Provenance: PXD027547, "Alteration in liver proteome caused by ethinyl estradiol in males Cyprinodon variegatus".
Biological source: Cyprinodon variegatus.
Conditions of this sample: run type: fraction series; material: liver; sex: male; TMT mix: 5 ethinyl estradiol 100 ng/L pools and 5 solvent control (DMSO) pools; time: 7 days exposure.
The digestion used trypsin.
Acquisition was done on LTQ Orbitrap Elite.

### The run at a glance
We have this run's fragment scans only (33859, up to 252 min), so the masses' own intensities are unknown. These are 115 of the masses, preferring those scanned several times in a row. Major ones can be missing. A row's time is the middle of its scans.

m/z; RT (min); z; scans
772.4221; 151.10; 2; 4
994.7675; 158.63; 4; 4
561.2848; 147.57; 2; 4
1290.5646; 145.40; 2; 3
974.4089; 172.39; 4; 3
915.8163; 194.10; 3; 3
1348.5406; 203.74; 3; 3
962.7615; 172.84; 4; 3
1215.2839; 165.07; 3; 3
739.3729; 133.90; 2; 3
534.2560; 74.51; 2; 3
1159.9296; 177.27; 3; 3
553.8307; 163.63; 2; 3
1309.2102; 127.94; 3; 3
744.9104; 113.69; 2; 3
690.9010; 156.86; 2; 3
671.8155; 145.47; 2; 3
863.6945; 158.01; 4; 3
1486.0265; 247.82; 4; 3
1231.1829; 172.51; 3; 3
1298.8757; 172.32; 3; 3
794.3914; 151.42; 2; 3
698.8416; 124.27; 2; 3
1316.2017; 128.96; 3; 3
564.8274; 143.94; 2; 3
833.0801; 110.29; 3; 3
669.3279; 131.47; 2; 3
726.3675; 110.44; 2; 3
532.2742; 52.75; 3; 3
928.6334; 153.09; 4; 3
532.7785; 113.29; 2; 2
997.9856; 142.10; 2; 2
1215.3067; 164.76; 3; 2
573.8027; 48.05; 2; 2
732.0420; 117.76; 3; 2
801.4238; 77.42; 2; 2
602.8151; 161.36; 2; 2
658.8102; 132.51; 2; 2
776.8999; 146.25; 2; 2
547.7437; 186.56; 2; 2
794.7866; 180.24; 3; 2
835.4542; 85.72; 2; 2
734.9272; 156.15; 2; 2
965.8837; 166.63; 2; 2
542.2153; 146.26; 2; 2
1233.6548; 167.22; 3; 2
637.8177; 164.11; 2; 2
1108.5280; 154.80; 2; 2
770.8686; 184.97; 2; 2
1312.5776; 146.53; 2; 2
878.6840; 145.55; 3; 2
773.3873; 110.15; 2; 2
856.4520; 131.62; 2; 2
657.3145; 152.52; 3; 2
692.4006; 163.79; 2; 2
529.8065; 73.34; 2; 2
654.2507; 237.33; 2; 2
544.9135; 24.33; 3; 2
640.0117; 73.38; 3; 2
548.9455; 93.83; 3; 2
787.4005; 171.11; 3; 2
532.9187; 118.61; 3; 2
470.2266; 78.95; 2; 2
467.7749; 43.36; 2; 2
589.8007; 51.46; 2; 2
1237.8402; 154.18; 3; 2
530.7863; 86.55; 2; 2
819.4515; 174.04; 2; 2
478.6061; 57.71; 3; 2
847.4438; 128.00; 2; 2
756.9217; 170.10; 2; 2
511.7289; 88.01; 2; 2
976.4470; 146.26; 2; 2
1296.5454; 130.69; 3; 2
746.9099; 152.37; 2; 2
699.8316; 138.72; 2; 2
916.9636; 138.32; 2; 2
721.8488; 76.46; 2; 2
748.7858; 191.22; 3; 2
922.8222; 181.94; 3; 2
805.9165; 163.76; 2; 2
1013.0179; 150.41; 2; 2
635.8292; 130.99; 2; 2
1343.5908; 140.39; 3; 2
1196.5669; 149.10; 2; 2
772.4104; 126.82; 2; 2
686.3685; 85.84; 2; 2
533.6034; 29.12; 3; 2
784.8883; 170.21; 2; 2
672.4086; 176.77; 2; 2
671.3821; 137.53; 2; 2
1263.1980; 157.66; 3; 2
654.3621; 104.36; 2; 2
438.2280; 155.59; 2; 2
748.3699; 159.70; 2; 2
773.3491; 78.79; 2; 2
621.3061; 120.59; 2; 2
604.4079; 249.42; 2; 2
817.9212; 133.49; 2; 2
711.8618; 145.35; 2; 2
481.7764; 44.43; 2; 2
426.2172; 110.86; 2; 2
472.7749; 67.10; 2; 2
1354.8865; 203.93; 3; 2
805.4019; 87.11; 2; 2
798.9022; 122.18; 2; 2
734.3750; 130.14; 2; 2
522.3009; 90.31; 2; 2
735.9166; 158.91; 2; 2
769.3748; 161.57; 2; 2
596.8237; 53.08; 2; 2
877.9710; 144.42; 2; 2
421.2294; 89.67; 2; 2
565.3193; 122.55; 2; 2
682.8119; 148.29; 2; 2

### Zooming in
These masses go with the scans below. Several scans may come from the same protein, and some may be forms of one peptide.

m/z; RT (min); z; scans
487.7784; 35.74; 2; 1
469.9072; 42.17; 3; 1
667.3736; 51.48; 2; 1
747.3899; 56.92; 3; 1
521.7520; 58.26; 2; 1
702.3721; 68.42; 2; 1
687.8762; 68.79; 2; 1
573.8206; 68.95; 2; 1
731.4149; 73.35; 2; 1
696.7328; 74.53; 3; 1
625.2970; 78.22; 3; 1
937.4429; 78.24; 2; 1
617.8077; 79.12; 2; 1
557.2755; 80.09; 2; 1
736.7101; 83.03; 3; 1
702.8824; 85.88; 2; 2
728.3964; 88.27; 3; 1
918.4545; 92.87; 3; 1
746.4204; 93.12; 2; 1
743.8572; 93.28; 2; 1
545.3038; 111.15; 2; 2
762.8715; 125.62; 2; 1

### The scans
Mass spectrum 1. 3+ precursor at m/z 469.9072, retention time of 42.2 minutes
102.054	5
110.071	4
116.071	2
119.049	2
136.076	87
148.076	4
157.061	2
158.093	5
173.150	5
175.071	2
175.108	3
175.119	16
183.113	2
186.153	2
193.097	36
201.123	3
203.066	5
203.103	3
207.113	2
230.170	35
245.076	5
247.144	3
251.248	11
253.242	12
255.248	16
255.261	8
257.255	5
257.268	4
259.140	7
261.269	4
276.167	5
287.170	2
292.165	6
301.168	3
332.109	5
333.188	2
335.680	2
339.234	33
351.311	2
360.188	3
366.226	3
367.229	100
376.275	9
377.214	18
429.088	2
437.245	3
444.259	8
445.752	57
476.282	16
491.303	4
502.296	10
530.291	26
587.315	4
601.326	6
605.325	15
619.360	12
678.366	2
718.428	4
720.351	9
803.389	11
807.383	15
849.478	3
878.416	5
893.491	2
Assignments:
m/z 102.054: immonium E
m/z 110.071: immonium H
m/z 136.076: immonium Y
m/z 158.093: y1-NH3
m/z 175.071: internal SD-CO
m/z 175.108: internal TT-CO
m/z 175.119: y1
m/z 183.113: internal VT-H2O
m/z 201.123: internal VT
m/z 203.066: internal SD
m/z 203.103: internal TT
m/z 230.170: cleaved tag
m/z 245.076: internal DE
m/z 259.140: y2-NH3
m/z 276.167: y2
m/z 292.165: b3-H2O^2
m/z 301.168: b3^2
m/z 332.109: internal SDE
m/z 335.680: b4-H2O^2
m/z 339.234: a1
m/z 360.188: y3-NH3
m/z 367.229: b1
m/z 377.214: y3
m/z 476.282: y4
m/z 502.296: a2
m/z 530.291: b2
m/z 587.315: y5-H2O
m/z 601.326: b3
m/z 605.325: y5
m/z 720.351: y6
m/z 803.389: b5
m/z 807.383: y7
m/z 878.416: y8
Top hit: (+229.16)-HYASDEVTTR
Estimated confidence: confident, 99%

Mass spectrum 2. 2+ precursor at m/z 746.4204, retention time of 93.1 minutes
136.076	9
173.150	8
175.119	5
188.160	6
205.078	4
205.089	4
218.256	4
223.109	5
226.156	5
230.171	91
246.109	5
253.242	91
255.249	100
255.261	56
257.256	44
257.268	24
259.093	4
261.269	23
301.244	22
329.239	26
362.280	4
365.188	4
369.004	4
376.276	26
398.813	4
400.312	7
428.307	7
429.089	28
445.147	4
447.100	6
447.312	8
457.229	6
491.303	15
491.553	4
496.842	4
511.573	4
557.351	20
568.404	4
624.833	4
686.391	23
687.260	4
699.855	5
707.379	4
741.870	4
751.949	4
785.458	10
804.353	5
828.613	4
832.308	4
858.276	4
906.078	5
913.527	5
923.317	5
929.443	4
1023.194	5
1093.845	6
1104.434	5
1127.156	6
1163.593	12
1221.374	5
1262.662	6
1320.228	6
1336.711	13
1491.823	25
Assignments:
m/z 230.171: cleaved tag
m/z 301.244: a1
m/z 329.239: b1
m/z 376.276: y1
m/z 400.312: a2
m/z 428.307: b2
m/z 491.303: y2
m/z 557.351: b3
m/z 686.391: b4
m/z 707.379: y4
m/z 785.458: b5
m/z 1163.593: y8
m/z 1491.823: p
Top hit: (+229.16)-VVEEVTDDK(+229.16)
Estimated confidence: probable, 85%

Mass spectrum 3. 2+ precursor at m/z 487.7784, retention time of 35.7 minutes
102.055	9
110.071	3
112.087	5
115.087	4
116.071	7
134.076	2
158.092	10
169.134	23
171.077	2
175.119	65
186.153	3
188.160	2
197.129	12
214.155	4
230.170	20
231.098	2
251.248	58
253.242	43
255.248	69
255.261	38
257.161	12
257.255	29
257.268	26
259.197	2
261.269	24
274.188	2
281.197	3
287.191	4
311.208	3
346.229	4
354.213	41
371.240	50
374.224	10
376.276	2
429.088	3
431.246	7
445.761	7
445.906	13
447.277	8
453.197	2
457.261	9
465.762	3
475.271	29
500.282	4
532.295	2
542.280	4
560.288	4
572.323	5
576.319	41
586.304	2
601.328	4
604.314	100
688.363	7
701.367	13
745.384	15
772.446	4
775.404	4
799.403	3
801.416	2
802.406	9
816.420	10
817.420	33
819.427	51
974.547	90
Assignments:
m/z 102.055: immonium E
m/z 112.087: immonium R-NH3
m/z 158.092: y1-NH3
m/z 175.119: y1
m/z 230.170: cleaved tag
m/z 257.161: y2-NH3
m/z 259.197: a1
m/z 274.188: y2
m/z 287.191: b1
m/z 346.229: a2
m/z 354.213: y3-NH3
m/z 371.240: y3
m/z 374.224: b2
m/z 447.277: a3
m/z 457.261: b3-H2O
m/z 475.271: b3
m/z 500.282: y4
m/z 576.319: a4
m/z 586.304: b4-H2O
m/z 601.328: y5
m/z 604.314: b4
m/z 688.363: y6
m/z 701.367: b5
m/z 974.547: p
Top hit: (+229.16)-GSTEPVR
Estimated confidence: probable, 95%

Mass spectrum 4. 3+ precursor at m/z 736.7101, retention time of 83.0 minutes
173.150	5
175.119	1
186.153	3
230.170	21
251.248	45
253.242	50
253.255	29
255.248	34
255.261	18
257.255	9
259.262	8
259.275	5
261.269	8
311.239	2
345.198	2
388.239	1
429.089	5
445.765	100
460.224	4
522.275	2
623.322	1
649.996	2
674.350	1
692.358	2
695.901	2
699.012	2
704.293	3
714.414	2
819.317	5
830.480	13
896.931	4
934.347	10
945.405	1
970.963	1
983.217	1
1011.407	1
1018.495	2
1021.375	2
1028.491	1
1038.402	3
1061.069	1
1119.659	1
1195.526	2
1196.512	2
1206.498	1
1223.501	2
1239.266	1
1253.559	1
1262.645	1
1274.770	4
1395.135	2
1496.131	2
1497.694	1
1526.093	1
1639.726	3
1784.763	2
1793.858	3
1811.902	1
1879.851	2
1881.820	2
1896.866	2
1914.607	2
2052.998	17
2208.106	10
Assignments:
m/z 230.170: cleaved tag
m/z 345.198: b1
m/z 460.224: b2
m/z 704.293: b4
m/z 819.317: b5
m/z 830.480: y5
m/z 934.347: b6
m/z 1021.375: b7
m/z 1274.770: y7
m/z 2208.106: p
Top hit: (+229.16)-DDEDDDSK(+229.16)PK(+229.16)DEL
Estimated confidence: probable, 90%

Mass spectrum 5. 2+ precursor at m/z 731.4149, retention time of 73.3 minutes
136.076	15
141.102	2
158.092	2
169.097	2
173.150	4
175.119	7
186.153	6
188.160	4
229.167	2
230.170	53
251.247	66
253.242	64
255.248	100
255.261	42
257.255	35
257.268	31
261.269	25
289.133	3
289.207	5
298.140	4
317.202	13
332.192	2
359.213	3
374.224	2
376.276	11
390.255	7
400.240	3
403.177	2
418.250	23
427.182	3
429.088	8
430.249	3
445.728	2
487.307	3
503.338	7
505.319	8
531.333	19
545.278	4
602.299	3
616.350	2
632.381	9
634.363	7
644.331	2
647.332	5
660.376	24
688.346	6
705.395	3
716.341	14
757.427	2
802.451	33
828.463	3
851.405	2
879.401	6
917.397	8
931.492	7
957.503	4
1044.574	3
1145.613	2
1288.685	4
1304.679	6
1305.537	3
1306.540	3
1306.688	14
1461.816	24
Assignments:
m/z 230.170: cleaved tag
m/z 289.207: a1
m/z 298.140: internal EPA
m/z 317.202: b1
m/z 376.276: y1
m/z 390.255: a2
m/z 400.240: b2-H2O
m/z 418.250: b2
m/z 427.182: internal EPAE
m/z 487.307: y2-H2O
m/z 503.338: a3
m/z 505.319: y2
m/z 531.333: b3
m/z 616.350: y3-H2O
m/z 632.381: a4
m/z 634.363: y3
m/z 660.376: b4
m/z 705.395: y4
m/z 757.427: b5
m/z 802.451: y5
m/z 828.463: b6
m/z 931.492: y6
m/z 957.503: b7
m/z 1044.574: y7
m/z 1145.613: y8
m/z 1461.816: p
Top hit: (+229.16)-STLEPAEEK(+229.16)
Estimated confidence: confident, 99%

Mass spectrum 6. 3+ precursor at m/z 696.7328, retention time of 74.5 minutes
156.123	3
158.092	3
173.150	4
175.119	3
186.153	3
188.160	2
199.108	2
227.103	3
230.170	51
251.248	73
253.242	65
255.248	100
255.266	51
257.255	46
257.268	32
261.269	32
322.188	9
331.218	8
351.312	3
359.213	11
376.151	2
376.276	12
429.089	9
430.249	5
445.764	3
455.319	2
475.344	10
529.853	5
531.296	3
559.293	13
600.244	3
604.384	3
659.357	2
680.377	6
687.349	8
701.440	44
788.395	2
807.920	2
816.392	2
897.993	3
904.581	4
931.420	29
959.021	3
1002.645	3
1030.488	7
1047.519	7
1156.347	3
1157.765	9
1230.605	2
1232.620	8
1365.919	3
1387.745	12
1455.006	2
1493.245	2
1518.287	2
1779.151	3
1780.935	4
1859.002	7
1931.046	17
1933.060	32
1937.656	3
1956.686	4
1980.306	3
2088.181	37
Assignments:
m/z 230.170: cleaved tag
m/z 331.218: a1
m/z 359.213: b1
m/z 376.276: y1
m/z 430.249: b2
m/z 475.344: y2
m/z 529.853: y5^2
m/z 531.296: a3
m/z 559.293: b3
m/z 604.384: y3
m/z 659.357: a4
m/z 687.349: b4
m/z 701.440: y4
m/z 788.395: a5
m/z 816.392: b5
m/z 931.420: b6
m/z 1030.488: b7
m/z 1157.765: y6
m/z 1387.745: b8
m/z 2088.181: p
Top hit: (+229.16)-EAEQEDVK(+229.16)PEVK(+229.16)
Estimated confidence: confident, 99%

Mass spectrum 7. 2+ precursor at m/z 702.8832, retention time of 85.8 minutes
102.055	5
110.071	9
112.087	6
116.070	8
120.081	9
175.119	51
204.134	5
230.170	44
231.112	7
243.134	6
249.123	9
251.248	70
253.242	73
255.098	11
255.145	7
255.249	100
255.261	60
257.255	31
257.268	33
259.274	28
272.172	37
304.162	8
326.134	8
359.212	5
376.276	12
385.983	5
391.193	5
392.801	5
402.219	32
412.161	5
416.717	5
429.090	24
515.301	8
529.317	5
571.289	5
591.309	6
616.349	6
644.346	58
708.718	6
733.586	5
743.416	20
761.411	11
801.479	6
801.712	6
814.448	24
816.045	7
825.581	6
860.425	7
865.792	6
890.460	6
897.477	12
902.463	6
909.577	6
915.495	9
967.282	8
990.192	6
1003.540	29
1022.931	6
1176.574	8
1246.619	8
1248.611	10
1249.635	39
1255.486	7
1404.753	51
Assignments:
m/z 102.055: immonium E
m/z 112.087: immonium R-NH3
m/z 175.119: y1
m/z 230.170: cleaved tag
m/z 304.162: y2
m/z 391.193: y3
m/z 402.219: b2
m/z 515.301: b3
m/z 591.309: y5
m/z 616.349: a4
m/z 644.346: b4
m/z 743.416: b5
m/z 761.411: y7
m/z 814.448: b6
m/z 890.460: y8
m/z 897.477: b7-H2O
m/z 915.495: b7
m/z 1003.540: y9
m/z 1404.753: p
Top hit: (+229.16)-GDLEVATVSER
Estimated confidence: confident, 99%

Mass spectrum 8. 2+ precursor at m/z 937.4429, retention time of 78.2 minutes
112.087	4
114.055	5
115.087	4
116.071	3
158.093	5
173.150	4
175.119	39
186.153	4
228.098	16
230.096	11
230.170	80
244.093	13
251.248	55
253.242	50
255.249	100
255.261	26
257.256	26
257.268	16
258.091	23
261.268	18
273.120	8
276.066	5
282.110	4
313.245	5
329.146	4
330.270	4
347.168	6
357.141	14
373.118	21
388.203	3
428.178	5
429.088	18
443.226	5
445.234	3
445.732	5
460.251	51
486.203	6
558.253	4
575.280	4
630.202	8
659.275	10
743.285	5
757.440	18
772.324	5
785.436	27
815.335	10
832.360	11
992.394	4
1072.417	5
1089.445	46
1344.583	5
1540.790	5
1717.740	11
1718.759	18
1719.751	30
Assignments:
m/z 112.087: immonium R-NH3
m/z 114.055: b1
m/z 158.093: y1-NH3
m/z 175.119: y1
m/z 228.098: b2
m/z 230.170: cleaved tag
m/z 273.120: y2-NH3
m/z 329.146: a3
m/z 347.168: y3
m/z 357.141: b3
m/z 373.118: internal PC(+57.02)D
m/z 428.178: b4
m/z 443.226: y4-NH3
m/z 460.251: y4
m/z 486.203: internal PC(+57.02)DI
m/z 558.253: y5-NH3
m/z 575.280: y5
m/z 630.202: internal PC(+57.02)PC(+57.02)D
m/z 743.285: internal PC(+57.02)PC(+57.02)DI
m/z 757.440: a5
m/z 785.436: b5
m/z 815.335: y7-NH3
m/z 832.360: y7
m/z 992.394: y8
m/z 1072.417: y9-NH3
m/z 1089.445: y9
Top hit: (+42.01)-ANEAK(+229.16)PC(+57.02)PC(+57.02)DIGDR
Estimated confidence: confident, 99%

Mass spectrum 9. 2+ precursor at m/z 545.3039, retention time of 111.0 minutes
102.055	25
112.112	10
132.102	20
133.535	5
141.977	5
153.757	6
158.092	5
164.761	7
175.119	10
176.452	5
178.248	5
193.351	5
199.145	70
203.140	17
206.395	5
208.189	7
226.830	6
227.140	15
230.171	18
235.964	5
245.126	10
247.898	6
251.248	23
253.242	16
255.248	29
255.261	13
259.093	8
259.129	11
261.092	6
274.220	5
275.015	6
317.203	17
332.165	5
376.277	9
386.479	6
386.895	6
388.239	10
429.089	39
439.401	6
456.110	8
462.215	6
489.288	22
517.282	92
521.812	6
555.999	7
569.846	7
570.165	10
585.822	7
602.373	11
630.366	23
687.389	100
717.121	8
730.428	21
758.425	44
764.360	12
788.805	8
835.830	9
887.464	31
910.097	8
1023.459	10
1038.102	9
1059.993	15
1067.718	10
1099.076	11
Assignments:
m/z 102.055: immonium E
m/z 132.102: y1
m/z 203.140: y2
m/z 230.171: cleaved tag
m/z 317.203: b1
m/z 388.239: b2
m/z 489.288: a3
m/z 517.282: b3
m/z 602.373: a4
m/z 630.366: b4
m/z 687.389: b5
m/z 730.428: a6
m/z 758.425: b6
m/z 887.464: b7
Top hit: (+229.16)-SAEIGAEAL
Estimated confidence: confident, 99%

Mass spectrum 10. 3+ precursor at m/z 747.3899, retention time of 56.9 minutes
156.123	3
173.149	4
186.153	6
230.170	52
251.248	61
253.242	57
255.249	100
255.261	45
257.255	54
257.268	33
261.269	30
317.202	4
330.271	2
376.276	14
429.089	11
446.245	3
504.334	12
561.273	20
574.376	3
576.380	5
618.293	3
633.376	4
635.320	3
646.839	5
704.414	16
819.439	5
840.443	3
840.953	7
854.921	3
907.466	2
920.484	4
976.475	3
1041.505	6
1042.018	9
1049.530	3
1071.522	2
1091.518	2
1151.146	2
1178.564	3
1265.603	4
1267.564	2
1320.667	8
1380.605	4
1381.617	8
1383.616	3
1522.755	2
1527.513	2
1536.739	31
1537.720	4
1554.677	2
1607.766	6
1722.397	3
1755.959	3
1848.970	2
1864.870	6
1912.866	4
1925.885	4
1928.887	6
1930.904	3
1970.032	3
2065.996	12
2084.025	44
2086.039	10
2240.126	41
Assignments:
m/z 230.170: cleaved tag
m/z 317.202: b1
m/z 376.276: y1
m/z 446.245: b2
m/z 504.334: y2
m/z 561.273: b3
m/z 618.293: b4
m/z 633.376: y3
m/z 704.414: y4
m/z 819.439: y5
m/z 840.443: y11^2
m/z 920.484: y6
m/z 1049.530: y7
m/z 1178.564: y8
m/z 1265.603: y9
m/z 1320.667: b8
m/z 1536.739: b10
m/z 1607.766: b11
m/z 1864.870: b13
Top hit: (+229.16)-SEDGK(+229.16)SEETDAEQK(+229.16)
Estimated confidence: confident, 99%

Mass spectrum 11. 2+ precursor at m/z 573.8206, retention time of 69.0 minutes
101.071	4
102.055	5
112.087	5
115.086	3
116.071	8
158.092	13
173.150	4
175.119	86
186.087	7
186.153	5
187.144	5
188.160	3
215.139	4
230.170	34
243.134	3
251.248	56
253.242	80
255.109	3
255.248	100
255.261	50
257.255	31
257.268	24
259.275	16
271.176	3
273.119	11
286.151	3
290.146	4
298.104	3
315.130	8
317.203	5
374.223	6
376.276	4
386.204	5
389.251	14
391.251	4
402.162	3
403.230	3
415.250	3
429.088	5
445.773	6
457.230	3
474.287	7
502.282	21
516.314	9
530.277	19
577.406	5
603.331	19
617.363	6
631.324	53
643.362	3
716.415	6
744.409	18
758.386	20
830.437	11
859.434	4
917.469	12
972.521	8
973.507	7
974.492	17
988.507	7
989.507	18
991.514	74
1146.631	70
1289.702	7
Assignments:
m/z 101.071: immonium Q
m/z 102.055: immonium E
m/z 112.087: immonium R-NH3
m/z 158.092: y1-NH3
m/z 175.119: y1
m/z 230.170: cleaved tag
m/z 273.119: y2-NH3
m/z 290.146: y2
m/z 315.130: internal GQE
m/z 317.203: b1
m/z 374.223: b2
m/z 386.204: y3-NH3
m/z 403.230: y3
m/z 474.287: a3
m/z 502.282: b3
m/z 516.314: y4
m/z 603.331: a4
m/z 631.324: b4
m/z 716.415: a5
m/z 744.409: b5
m/z 830.437: y7
m/z 972.521: b7
m/z 1146.631: p
Top hit: (+229.16)-SGQELLDR
Estimated confidence: confident, 99%

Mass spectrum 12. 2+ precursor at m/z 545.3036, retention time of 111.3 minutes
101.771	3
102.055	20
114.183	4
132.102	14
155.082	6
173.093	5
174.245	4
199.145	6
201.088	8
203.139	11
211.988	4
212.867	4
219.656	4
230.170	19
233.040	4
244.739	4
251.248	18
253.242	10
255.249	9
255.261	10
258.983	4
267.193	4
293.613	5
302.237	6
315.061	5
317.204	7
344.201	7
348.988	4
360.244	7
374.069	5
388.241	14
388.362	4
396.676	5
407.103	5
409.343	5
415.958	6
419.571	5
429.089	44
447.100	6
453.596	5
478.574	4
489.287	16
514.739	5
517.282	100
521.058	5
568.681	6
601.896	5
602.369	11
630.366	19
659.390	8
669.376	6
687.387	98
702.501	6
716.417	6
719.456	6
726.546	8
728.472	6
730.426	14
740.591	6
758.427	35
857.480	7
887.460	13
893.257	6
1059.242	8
The same precursor as scan 9 and at about the same time. Shared peaks include scan 9's b2, b3, b4, b5, b6, b7, y1 and y2.
Assignments:
m/z 102.055: immonium E
m/z 132.102: y1
m/z 173.093: internal AE-CO
m/z 201.088: internal AE
m/z 203.139: y2
m/z 230.170: cleaved tag
m/z 317.204: b1
m/z 360.244: a2
m/z 388.241: b2
m/z 489.287: a3
m/z 517.282: b3
m/z 602.369: a4
m/z 630.366: b4
m/z 659.390: a5
m/z 669.376: b5-H2O
m/z 687.387: b5
m/z 730.426: a6
m/z 758.427: b6
m/z 887.460: b7
Top hit: (+229.16)-SAEIGAEAL
Estimated confidence: confident, 99%

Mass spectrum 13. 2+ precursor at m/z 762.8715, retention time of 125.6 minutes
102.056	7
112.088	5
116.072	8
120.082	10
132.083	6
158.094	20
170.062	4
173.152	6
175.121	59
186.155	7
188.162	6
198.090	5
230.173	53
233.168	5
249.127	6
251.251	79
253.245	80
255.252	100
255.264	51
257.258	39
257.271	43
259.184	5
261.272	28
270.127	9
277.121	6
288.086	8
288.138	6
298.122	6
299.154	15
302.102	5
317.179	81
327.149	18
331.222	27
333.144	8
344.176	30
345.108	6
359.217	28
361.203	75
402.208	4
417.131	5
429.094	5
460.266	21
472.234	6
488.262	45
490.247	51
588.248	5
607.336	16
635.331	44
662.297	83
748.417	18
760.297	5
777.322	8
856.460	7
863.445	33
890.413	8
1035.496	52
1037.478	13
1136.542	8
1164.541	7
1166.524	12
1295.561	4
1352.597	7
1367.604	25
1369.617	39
Assignments:
m/z 102.056: immonium E
m/z 112.088: immonium R-NH3
m/z 120.082: immonium F
m/z 158.094: y1-NH3
m/z 175.121: y1
m/z 230.173: cleaved tag
m/z 249.127: internal EF-CO
m/z 277.121: internal EF
m/z 288.086: internal DGD
m/z 302.102: internal GDE
m/z 331.222: a1
m/z 344.176: y2-NH3
m/z 359.217: b1
m/z 361.203: y2
m/z 417.131: internal DGDE
m/z 460.266: a2
m/z 472.234: y3-H2O
m/z 488.262: b2
m/z 490.247: y3
m/z 588.248: y4-NH3
m/z 607.336: a3
m/z 635.331: b3
m/z 662.297: y5
m/z 748.417: b4
m/z 760.297: y6-NH3
m/z 777.322: y6
m/z 863.445: b5
m/z 890.413: y7
m/z 1035.496: b7
m/z 1037.478: y8
m/z 1136.542: a8
m/z 1164.541: b8
m/z 1166.524: y9
Top hit: (+229.16)-EEFLDGDEWR
Estimated confidence: probable, 90%

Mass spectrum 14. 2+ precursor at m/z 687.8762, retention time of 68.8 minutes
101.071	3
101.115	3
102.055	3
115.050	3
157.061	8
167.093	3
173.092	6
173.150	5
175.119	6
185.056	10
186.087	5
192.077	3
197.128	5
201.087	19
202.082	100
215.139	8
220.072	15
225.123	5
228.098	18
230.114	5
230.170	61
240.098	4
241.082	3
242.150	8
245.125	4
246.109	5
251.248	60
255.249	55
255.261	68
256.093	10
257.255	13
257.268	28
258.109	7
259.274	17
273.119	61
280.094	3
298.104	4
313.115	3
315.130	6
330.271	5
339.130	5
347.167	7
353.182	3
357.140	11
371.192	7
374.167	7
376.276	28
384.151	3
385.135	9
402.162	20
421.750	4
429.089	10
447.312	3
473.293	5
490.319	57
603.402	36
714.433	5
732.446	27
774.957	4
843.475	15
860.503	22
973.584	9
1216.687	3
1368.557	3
Assignments:
m/z 101.071: immonium Q
m/z 102.055: immonium E
m/z 173.092: internal AE-CO
m/z 185.056: b2-NH3
m/z 186.087: internal NA
m/z 201.087: internal AE
m/z 202.082: b2
m/z 230.114: internal QE-CO
m/z 230.170: cleaved tag
m/z 240.098: internal QE-H2O
m/z 242.150: internal IQ
m/z 245.125: a3
m/z 256.093: b3-NH3
m/z 258.109: internal QE
m/z 273.119: b3
m/z 315.130: internal NAE
m/z 353.182: internal EIQ-H2O
m/z 371.192: internal EIQ
m/z 374.167: a4
m/z 376.276: y1
m/z 384.151: b4-H2O
m/z 385.135: b4-NH3
m/z 402.162: b4
m/z 421.750: y5-H2O^2
m/z 473.293: y2-NH3
m/z 490.319: y2
m/z 603.402: y3
m/z 714.433: y4-H2O
m/z 732.446: y4
m/z 843.475: y5-NH3
m/z 860.503: y5
m/z 973.584: y6
Top hit: SNAEIQEINK(+229.16)
Estimated confidence: confident, 99%

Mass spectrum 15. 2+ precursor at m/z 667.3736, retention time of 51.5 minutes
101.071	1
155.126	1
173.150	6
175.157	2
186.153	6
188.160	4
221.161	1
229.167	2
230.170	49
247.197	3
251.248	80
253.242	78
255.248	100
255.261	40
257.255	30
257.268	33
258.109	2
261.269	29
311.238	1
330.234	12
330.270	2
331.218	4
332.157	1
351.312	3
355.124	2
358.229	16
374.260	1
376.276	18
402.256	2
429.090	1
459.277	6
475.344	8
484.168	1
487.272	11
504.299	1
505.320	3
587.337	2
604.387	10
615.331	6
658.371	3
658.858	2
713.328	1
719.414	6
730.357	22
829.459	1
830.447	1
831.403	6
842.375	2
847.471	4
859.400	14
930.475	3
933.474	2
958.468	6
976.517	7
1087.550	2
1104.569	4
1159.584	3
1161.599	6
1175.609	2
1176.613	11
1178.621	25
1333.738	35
Assignments:
m/z 101.071: immonium Q
m/z 230.170: cleaved tag
m/z 330.234: a1
m/z 358.229: b1
m/z 376.276: y1
m/z 459.277: a2
m/z 475.344: y2
m/z 487.272: b2
m/z 587.337: a3
m/z 604.387: y3
m/z 615.331: b3
m/z 658.371: p-H2O^2
m/z 658.858: p-NH3^2
m/z 713.328: b4-NH3
m/z 719.414: y4
m/z 730.357: b4
m/z 829.459: y5-H2O
m/z 830.447: y5-NH3
m/z 831.403: a5
m/z 842.375: b5-NH3
m/z 847.471: y5
m/z 859.400: b5
m/z 930.475: a6
m/z 958.468: b6
m/z 976.517: y6
m/z 1333.738: p
Top hit: (+229.16)-QEQDEVK(+229.16)
Estimated confidence: probable, 95%

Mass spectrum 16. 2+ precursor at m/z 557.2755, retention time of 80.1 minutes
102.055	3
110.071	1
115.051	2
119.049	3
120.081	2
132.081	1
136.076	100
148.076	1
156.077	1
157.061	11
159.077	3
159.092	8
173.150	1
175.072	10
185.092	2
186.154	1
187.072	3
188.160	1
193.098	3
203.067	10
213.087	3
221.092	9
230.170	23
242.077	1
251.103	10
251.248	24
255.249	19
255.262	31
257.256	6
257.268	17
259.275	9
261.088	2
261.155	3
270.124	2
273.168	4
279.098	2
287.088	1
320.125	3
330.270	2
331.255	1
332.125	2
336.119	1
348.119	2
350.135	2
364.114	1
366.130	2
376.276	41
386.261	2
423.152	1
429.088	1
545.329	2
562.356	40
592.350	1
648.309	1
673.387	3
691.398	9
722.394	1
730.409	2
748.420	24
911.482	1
Assignments:
m/z 102.055: immonium E
m/z 136.076: immonium Y
m/z 159.077: internal GE-CO
m/z 159.092: immonium W
m/z 175.072: a2
m/z 187.072: internal GE
m/z 193.098: internal YG-CO
m/z 203.067: b2
m/z 221.092: internal YG
m/z 230.170: cleaved tag
m/z 251.103: internal DY-CO
m/z 279.098: internal DY
m/z 332.125: internal YGE-H2O
m/z 336.119: internal DYG
m/z 348.119: b3-H2O
m/z 350.135: internal YGE
m/z 366.130: b3
m/z 376.276: y1
m/z 423.152: b4
m/z 545.329: y2-NH3
m/z 562.356: y2
m/z 673.387: y3-H2O
m/z 691.398: y3
m/z 730.409: y4-H2O
m/z 748.420: y4
m/z 911.482: y5
Top hit: SDYGEWK(+229.16)
Estimated confidence: confident, 98%

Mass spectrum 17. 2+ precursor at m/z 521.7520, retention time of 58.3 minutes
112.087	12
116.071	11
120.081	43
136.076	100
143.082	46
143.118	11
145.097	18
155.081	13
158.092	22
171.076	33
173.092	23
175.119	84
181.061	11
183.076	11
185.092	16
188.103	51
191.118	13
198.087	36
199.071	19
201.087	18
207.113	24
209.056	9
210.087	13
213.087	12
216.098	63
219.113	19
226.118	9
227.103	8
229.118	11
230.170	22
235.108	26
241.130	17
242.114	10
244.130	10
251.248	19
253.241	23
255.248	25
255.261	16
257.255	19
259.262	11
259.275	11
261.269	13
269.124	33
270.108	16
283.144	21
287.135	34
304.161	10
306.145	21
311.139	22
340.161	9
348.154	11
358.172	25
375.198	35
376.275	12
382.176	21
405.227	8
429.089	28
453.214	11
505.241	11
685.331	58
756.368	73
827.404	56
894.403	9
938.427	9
Assignments:
m/z 112.087: immonium R-NH3
m/z 120.081: immonium F
m/z 136.076: immonium Y
m/z 143.082: internal AA
m/z 145.097: internal TA-CO
m/z 155.081: internal TA-H2O
m/z 158.092: y1-NH3
m/z 173.092: internal TA
m/z 175.119: y1
m/z 183.076: internal AE-H2O
m/z 188.103: a2
m/z 191.118: internal FA-CO
m/z 198.087: b2-H2O
m/z 199.071: b2-NH3
m/z 201.087: internal AE
m/z 207.113: internal AY-CO
m/z 216.098: b2
m/z 219.113: internal FA
m/z 226.118: internal TAA-H2O
m/z 235.108: internal AY
m/z 244.130: internal TAA
m/z 269.124: b3-H2O
m/z 270.108: b3-NH3
m/z 283.144: internal YF-CO
m/z 287.135: b3
m/z 304.161: y2
m/z 306.145: internal AAY
m/z 311.139: internal YF
m/z 340.161: b4-H2O
m/z 348.154: internal FAE
m/z 358.172: b4
m/z 375.198: y3
m/z 382.176: internal AYF
m/z 453.214: internal AAYF
m/z 505.241: y4-NH3
m/z 685.331: y5
m/z 756.368: y6
m/z 827.404: y7
Top hit: NTAAYFAER
Estimated confidence: confident, 99%

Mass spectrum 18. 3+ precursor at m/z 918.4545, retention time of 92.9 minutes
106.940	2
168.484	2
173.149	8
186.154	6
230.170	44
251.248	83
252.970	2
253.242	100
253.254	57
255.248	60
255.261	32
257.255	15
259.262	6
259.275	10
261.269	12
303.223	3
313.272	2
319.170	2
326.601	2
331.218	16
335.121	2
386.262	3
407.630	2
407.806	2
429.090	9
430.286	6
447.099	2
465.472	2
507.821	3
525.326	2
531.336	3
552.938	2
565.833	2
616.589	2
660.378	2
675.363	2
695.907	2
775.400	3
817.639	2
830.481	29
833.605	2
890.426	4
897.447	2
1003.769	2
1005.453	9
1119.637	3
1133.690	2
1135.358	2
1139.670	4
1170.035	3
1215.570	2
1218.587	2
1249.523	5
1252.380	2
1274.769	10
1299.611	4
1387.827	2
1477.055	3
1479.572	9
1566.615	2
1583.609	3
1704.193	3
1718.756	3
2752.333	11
Compared with scan 4, this peptide measures about 545.23 Da heavier. Recurring here: scan 4's y5 and y7. Shifted by that mass: scan 4's b1 to 890.426 (b6 here), b2 to 1005.453 (b7 here), b4 to 1249.523 (b9 here), b6 to 1479.572 (b11 here), b7 to 1566.615 (b12 here).
Assignments:
m/z 230.170: cleaved tag
m/z 303.223: a1
m/z 331.218: b1
m/z 430.286: b2
m/z 531.336: b3
m/z 660.378: b4
m/z 775.400: b5
m/z 830.481: y5
m/z 890.426: b6
m/z 1005.453: b7
m/z 1249.523: b9
m/z 1274.769: y7
m/z 1479.572: b11
m/z 1566.615: b12
Top hit: (+229.16)-TVTEDDDEDDDSK(+229.16)PK(+229.16)DEL
Estimated confidence: confident, 99%

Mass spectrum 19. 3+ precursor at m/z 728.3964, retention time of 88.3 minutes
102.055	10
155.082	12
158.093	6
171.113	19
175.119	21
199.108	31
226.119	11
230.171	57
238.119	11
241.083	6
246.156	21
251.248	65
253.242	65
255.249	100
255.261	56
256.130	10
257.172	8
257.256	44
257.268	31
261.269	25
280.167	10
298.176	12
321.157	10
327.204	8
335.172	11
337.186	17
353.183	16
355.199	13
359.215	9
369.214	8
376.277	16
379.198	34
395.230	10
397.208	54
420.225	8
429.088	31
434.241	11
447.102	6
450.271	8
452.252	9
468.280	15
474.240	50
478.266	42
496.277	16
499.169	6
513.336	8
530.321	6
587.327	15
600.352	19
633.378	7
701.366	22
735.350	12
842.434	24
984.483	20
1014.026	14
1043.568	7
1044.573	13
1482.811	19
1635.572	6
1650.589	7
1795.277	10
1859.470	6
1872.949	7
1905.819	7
Assignments:
m/z 102.055: immonium E
m/z 158.093: y1-NH3
m/z 175.119: y1
m/z 230.171: cleaved tag
m/z 246.156: y2
m/z 359.215: b1
m/z 474.240: b2
m/z 587.327: b3
m/z 600.352: y8^2
m/z 701.366: b4
m/z 842.434: y7
m/z 984.483: b7
m/z 1482.811: y11
Top hit: (+229.16)-EDINPADK(+229.16)PQIEEAR
Estimated confidence: confident, 99%

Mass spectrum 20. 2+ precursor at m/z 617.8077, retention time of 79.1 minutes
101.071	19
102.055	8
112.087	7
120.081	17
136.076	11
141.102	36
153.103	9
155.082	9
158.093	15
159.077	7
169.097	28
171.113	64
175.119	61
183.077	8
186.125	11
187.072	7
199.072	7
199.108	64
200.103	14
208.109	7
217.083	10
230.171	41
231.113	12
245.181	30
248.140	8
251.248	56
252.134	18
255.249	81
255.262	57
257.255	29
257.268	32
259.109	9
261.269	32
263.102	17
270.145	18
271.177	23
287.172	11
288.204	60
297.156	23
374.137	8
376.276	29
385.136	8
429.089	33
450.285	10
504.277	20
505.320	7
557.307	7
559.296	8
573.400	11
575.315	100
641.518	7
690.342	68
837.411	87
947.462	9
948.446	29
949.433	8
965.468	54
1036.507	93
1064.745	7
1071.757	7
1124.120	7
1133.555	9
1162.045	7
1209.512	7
Assignments:
m/z 101.071: immonium Q
m/z 102.055: immonium E
m/z 112.087: immonium R-NH3
m/z 120.081: immonium F
m/z 141.102: internal PA-CO
m/z 158.093: y1-NH3
m/z 159.077: internal AS
m/z 169.097: internal PA
m/z 171.113: a2
m/z 175.119: y1
m/z 187.072: internal DA
m/z 199.072: internal SE-H2O
m/z 199.108: b2
m/z 200.103: internal AQ
m/z 217.083: internal SE
m/z 252.134: b3-H2O
m/z 263.102: internal FD
m/z 270.145: b3
m/z 271.177: y2-NH3
m/z 288.204: y2
m/z 297.156: internal PAQ
m/z 504.277: y4
m/z 557.307: y5-H2O
m/z 575.315: y5
m/z 690.342: y6
m/z 837.411: y7
m/z 947.462: y8-H2O
m/z 948.446: y8-NH3
m/z 965.468: y8
m/z 1036.507: y9
m/z 1133.555: y10
Top hit: TPAQFDASELR
Estimated confidence: confident, 99%

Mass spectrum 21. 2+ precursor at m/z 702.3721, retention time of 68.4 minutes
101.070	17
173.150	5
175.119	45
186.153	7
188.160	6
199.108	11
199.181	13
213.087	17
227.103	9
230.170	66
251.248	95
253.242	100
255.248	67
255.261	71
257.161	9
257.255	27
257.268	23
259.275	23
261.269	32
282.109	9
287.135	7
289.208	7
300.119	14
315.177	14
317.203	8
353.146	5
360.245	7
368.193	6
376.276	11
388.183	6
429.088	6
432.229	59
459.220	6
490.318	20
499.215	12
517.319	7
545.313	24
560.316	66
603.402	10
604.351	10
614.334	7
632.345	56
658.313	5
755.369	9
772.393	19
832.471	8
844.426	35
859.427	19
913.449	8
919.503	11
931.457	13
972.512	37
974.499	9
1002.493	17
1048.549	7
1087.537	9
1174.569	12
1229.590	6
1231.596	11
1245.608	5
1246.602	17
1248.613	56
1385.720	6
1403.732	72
Assignments:
m/z 101.070: immonium Q
m/z 175.119: y1
m/z 230.170: cleaved tag
m/z 257.161: y2-NH3
m/z 282.109: internal SPD-H2O
m/z 287.135: internal SAQ
m/z 289.208: a1
m/z 300.119: internal SPD
m/z 317.203: b1
m/z 432.229: b2
m/z 499.215: internal PDSAQ
m/z 517.319: a3
m/z 545.313: b3
m/z 560.316: y5
m/z 604.351: a4
m/z 614.334: b4-H2O
m/z 632.345: b4
m/z 658.313: y6-NH3
m/z 755.369: y7-NH3
m/z 772.393: y7
m/z 844.426: b6
m/z 859.427: y8
m/z 913.449: b7-H2O
m/z 931.457: b7
m/z 972.512: y9
m/z 974.499: a8
m/z 1002.493: b8
m/z 1087.537: y10
m/z 1403.732: p
Top hit: (+229.16)-SDLSPDSAQVR
Estimated confidence: confident, 99%

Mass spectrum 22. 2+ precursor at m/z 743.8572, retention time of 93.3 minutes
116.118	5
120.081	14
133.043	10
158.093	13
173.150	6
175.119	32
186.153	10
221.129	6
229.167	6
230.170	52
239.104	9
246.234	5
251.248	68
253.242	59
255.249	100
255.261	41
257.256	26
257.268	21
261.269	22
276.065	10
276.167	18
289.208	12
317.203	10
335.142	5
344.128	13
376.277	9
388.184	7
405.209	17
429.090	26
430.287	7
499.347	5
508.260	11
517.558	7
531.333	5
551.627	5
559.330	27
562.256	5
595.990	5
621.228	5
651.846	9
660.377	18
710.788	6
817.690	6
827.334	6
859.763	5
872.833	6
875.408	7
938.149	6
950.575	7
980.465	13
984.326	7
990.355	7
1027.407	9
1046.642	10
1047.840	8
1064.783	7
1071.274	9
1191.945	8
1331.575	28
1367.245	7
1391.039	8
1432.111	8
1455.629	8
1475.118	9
Assignments:
m/z 120.081: immonium F
m/z 133.043: immonium C(cam)
m/z 158.093: y1-NH3
m/z 175.119: y1
m/z 230.170: cleaved tag
m/z 276.167: y2
m/z 289.208: a1
m/z 317.203: b1
m/z 388.184: y3-NH3
m/z 405.209: y3
m/z 430.287: b2
m/z 531.333: a3
m/z 559.330: b3
m/z 660.377: b4
m/z 827.334: y6
Top hit: (+229.16)-SLETFC(+57.02)DETR
Estimated confidence: confident, 99%

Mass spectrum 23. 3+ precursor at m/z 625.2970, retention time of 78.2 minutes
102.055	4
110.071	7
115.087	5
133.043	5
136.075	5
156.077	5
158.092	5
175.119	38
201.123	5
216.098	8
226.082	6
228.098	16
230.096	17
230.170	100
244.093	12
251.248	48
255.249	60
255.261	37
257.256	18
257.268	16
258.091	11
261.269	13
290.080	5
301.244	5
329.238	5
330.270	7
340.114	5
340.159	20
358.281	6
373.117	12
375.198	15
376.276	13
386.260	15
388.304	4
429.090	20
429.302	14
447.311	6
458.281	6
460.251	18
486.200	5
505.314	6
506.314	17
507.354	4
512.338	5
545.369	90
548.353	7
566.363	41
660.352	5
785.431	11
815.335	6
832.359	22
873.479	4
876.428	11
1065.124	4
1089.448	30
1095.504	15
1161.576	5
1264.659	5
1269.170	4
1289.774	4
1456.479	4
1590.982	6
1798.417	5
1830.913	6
The same neutral mass as scan 8, at another charge and at about the same time. Recurring here: that scan's b2, b5, y1, y4, y7 and y9.
Assignments:
m/z 102.055: immonium E
m/z 133.043: immonium C(cam)
m/z 158.092: y1-NH3
m/z 175.119: y1
m/z 228.098: b2
m/z 230.170: cleaved tag
m/z 340.114: b3-NH3
m/z 460.251: y4
m/z 785.431: b5
m/z 815.335: y7-NH3
m/z 832.359: y7
m/z 1089.448: y9
Top hit: (+42.01)-ANEAK(+229.16)PC(+57.02)PC(+57.02)DIGDR
Estimated confidence: probable, 90%

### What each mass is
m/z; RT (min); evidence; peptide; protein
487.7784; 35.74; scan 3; (+229.16)-GSTEPVR; Eukaryotic translation initiation factor 4 gamma, 1a (A0A3Q2GB81)
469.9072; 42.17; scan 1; (+229.16)-HYASDEVTTR; Spectrin alpha, non-erythrocytic 1 (A0A3Q2CL27)
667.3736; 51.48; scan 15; (+229.16)-QEQDEVK(+229.16); Calreticulin (A0A3Q2G0E5)
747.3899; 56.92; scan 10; (+229.16)-SEDGK(+229.16)SEETDAEQK(+229.16); Eukaryotic translation initiation factor 4 gamma, 1a (A0A3Q2GB81)
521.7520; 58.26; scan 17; NTAAYFAER; Annexin (A0A3Q2DJ31)
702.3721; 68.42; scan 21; (+229.16)-SDLSPDSAQVR; Hemoglobin subunit alpha-A (A0A3Q2D3G2) (or a close relative)
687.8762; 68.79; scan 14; SNAEIQEINK(+229.16); Annexin (A0A3Q2DJ31)
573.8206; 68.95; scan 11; (+229.16)-SGQELLDR; Spectrin alpha, non-erythrocytic 1 (A0A3Q2CL27)
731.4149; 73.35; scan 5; (+229.16)-STLEPAEEK(+229.16); Eukaryotic translation initiation factor 4 gamma, 1a (A0A3Q2GB81)
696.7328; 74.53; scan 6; (+229.16)-EAEQEDVK(+229.16)PEVK(+229.16); Eukaryotic translation initiation factor 4 gamma, 1a (A0A3Q2GB81)
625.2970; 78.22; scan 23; (+42.01)-ANEAK(+229.16)PC(+57.02)PC(+57.02)DIGDR; Carboxymethylenebutenolidase homolog (A0A3Q2DTG9)
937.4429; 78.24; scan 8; (+42.01)-ANEAK(+229.16)PC(+57.02)PC(+57.02)DIGDR; Carboxymethylenebutenolidase homolog (A0A3Q2DTG9)
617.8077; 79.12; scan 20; TPAQFDASELR; Annexin (A0A3Q2DJ31)
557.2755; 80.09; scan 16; SDYGEWK(+229.16); Calreticulin (A0A3Q2G0E5)
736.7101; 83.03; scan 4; (+229.16)-DDEDDDSK(+229.16)PK(+229.16)DEL; Calreticulin (A0A3Q2G0E5)
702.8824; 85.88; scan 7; (+229.16)-GDLEVATVSER; CAP-GLY domain containing linker protein 1a (A0A3Q2DMJ4)
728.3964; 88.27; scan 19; (+229.16)-EDINPADK(+229.16)PQIEEAR; Carboxymethylenebutenolidase homolog (A0A3Q2DTG9)
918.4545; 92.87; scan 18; (+229.16)-TVTEDDDEDDDSK(+229.16)PK(+229.16)DEL; Calreticulin (A0A3Q2G0E5)
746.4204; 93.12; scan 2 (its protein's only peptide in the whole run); (+229.16)-VVEEVTDDK(+229.16); Guanosine-3',5'-bis(diphosphate) 3'-pyrophosphohydrolase MESH1 (A0A3Q2DQS5) (rests on one peptide)
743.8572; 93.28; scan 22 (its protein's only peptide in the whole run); (+229.16)-SLETFC(+57.02)DETR; Leucine--tRNA ligase, cytoplasmic (A0A3Q2D199) (rests on one peptide)
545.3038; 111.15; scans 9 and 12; (+229.16)-SAEIGAEAL; Hemoglobin subunit alpha-A (A0A3Q2D3G2) (or a close relative)
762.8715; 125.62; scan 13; (+229.16)-EEFLDGDEWR; Calreticulin (A0A3Q2G0E5)

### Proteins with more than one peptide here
- Scans 1 and 11: 2 peptides of Spectrin alpha, non-erythrocytic 1 (A0A3Q2CL27). These scans cover residues 374-381 and 383-392 of its 453 residues.
- Scans 3, 5, 6 and 10: 4 peptides of Eukaryotic translation initiation factor 4 gamma, 1a (A0A3Q2GB81). These scans cover residues 389-400, 630-638, 773-786 and 1230-1236 of its 1694 residues.
- Scans 4, 13, 15, 16 and 18: 5 peptides of Calreticulin (A0A3Q2G0E5). These scans cover residues 24-33, 43-49, 358-364 and 404-421 of its 421 residues.
- Scans 8, 19 and 23: 2 peptides of Carboxymethylenebutenolidase homolog (A0A3Q2DTG9). These scans cover residues 2-15 and 220-234 of its 245 residues.
- Scans 9, 12 and 21: 2 peptides of Hemoglobin subunit alpha-A (A0A3Q2D3G2). These scans cover residues 22-30 and 48-58 of its 143 residues.
- Scans 14, 17 and 20: 3 peptides of Annexin (A0A3Q2DJ31). These scans cover residues 269-279, 300-309 and 428-436 of its 502 residues.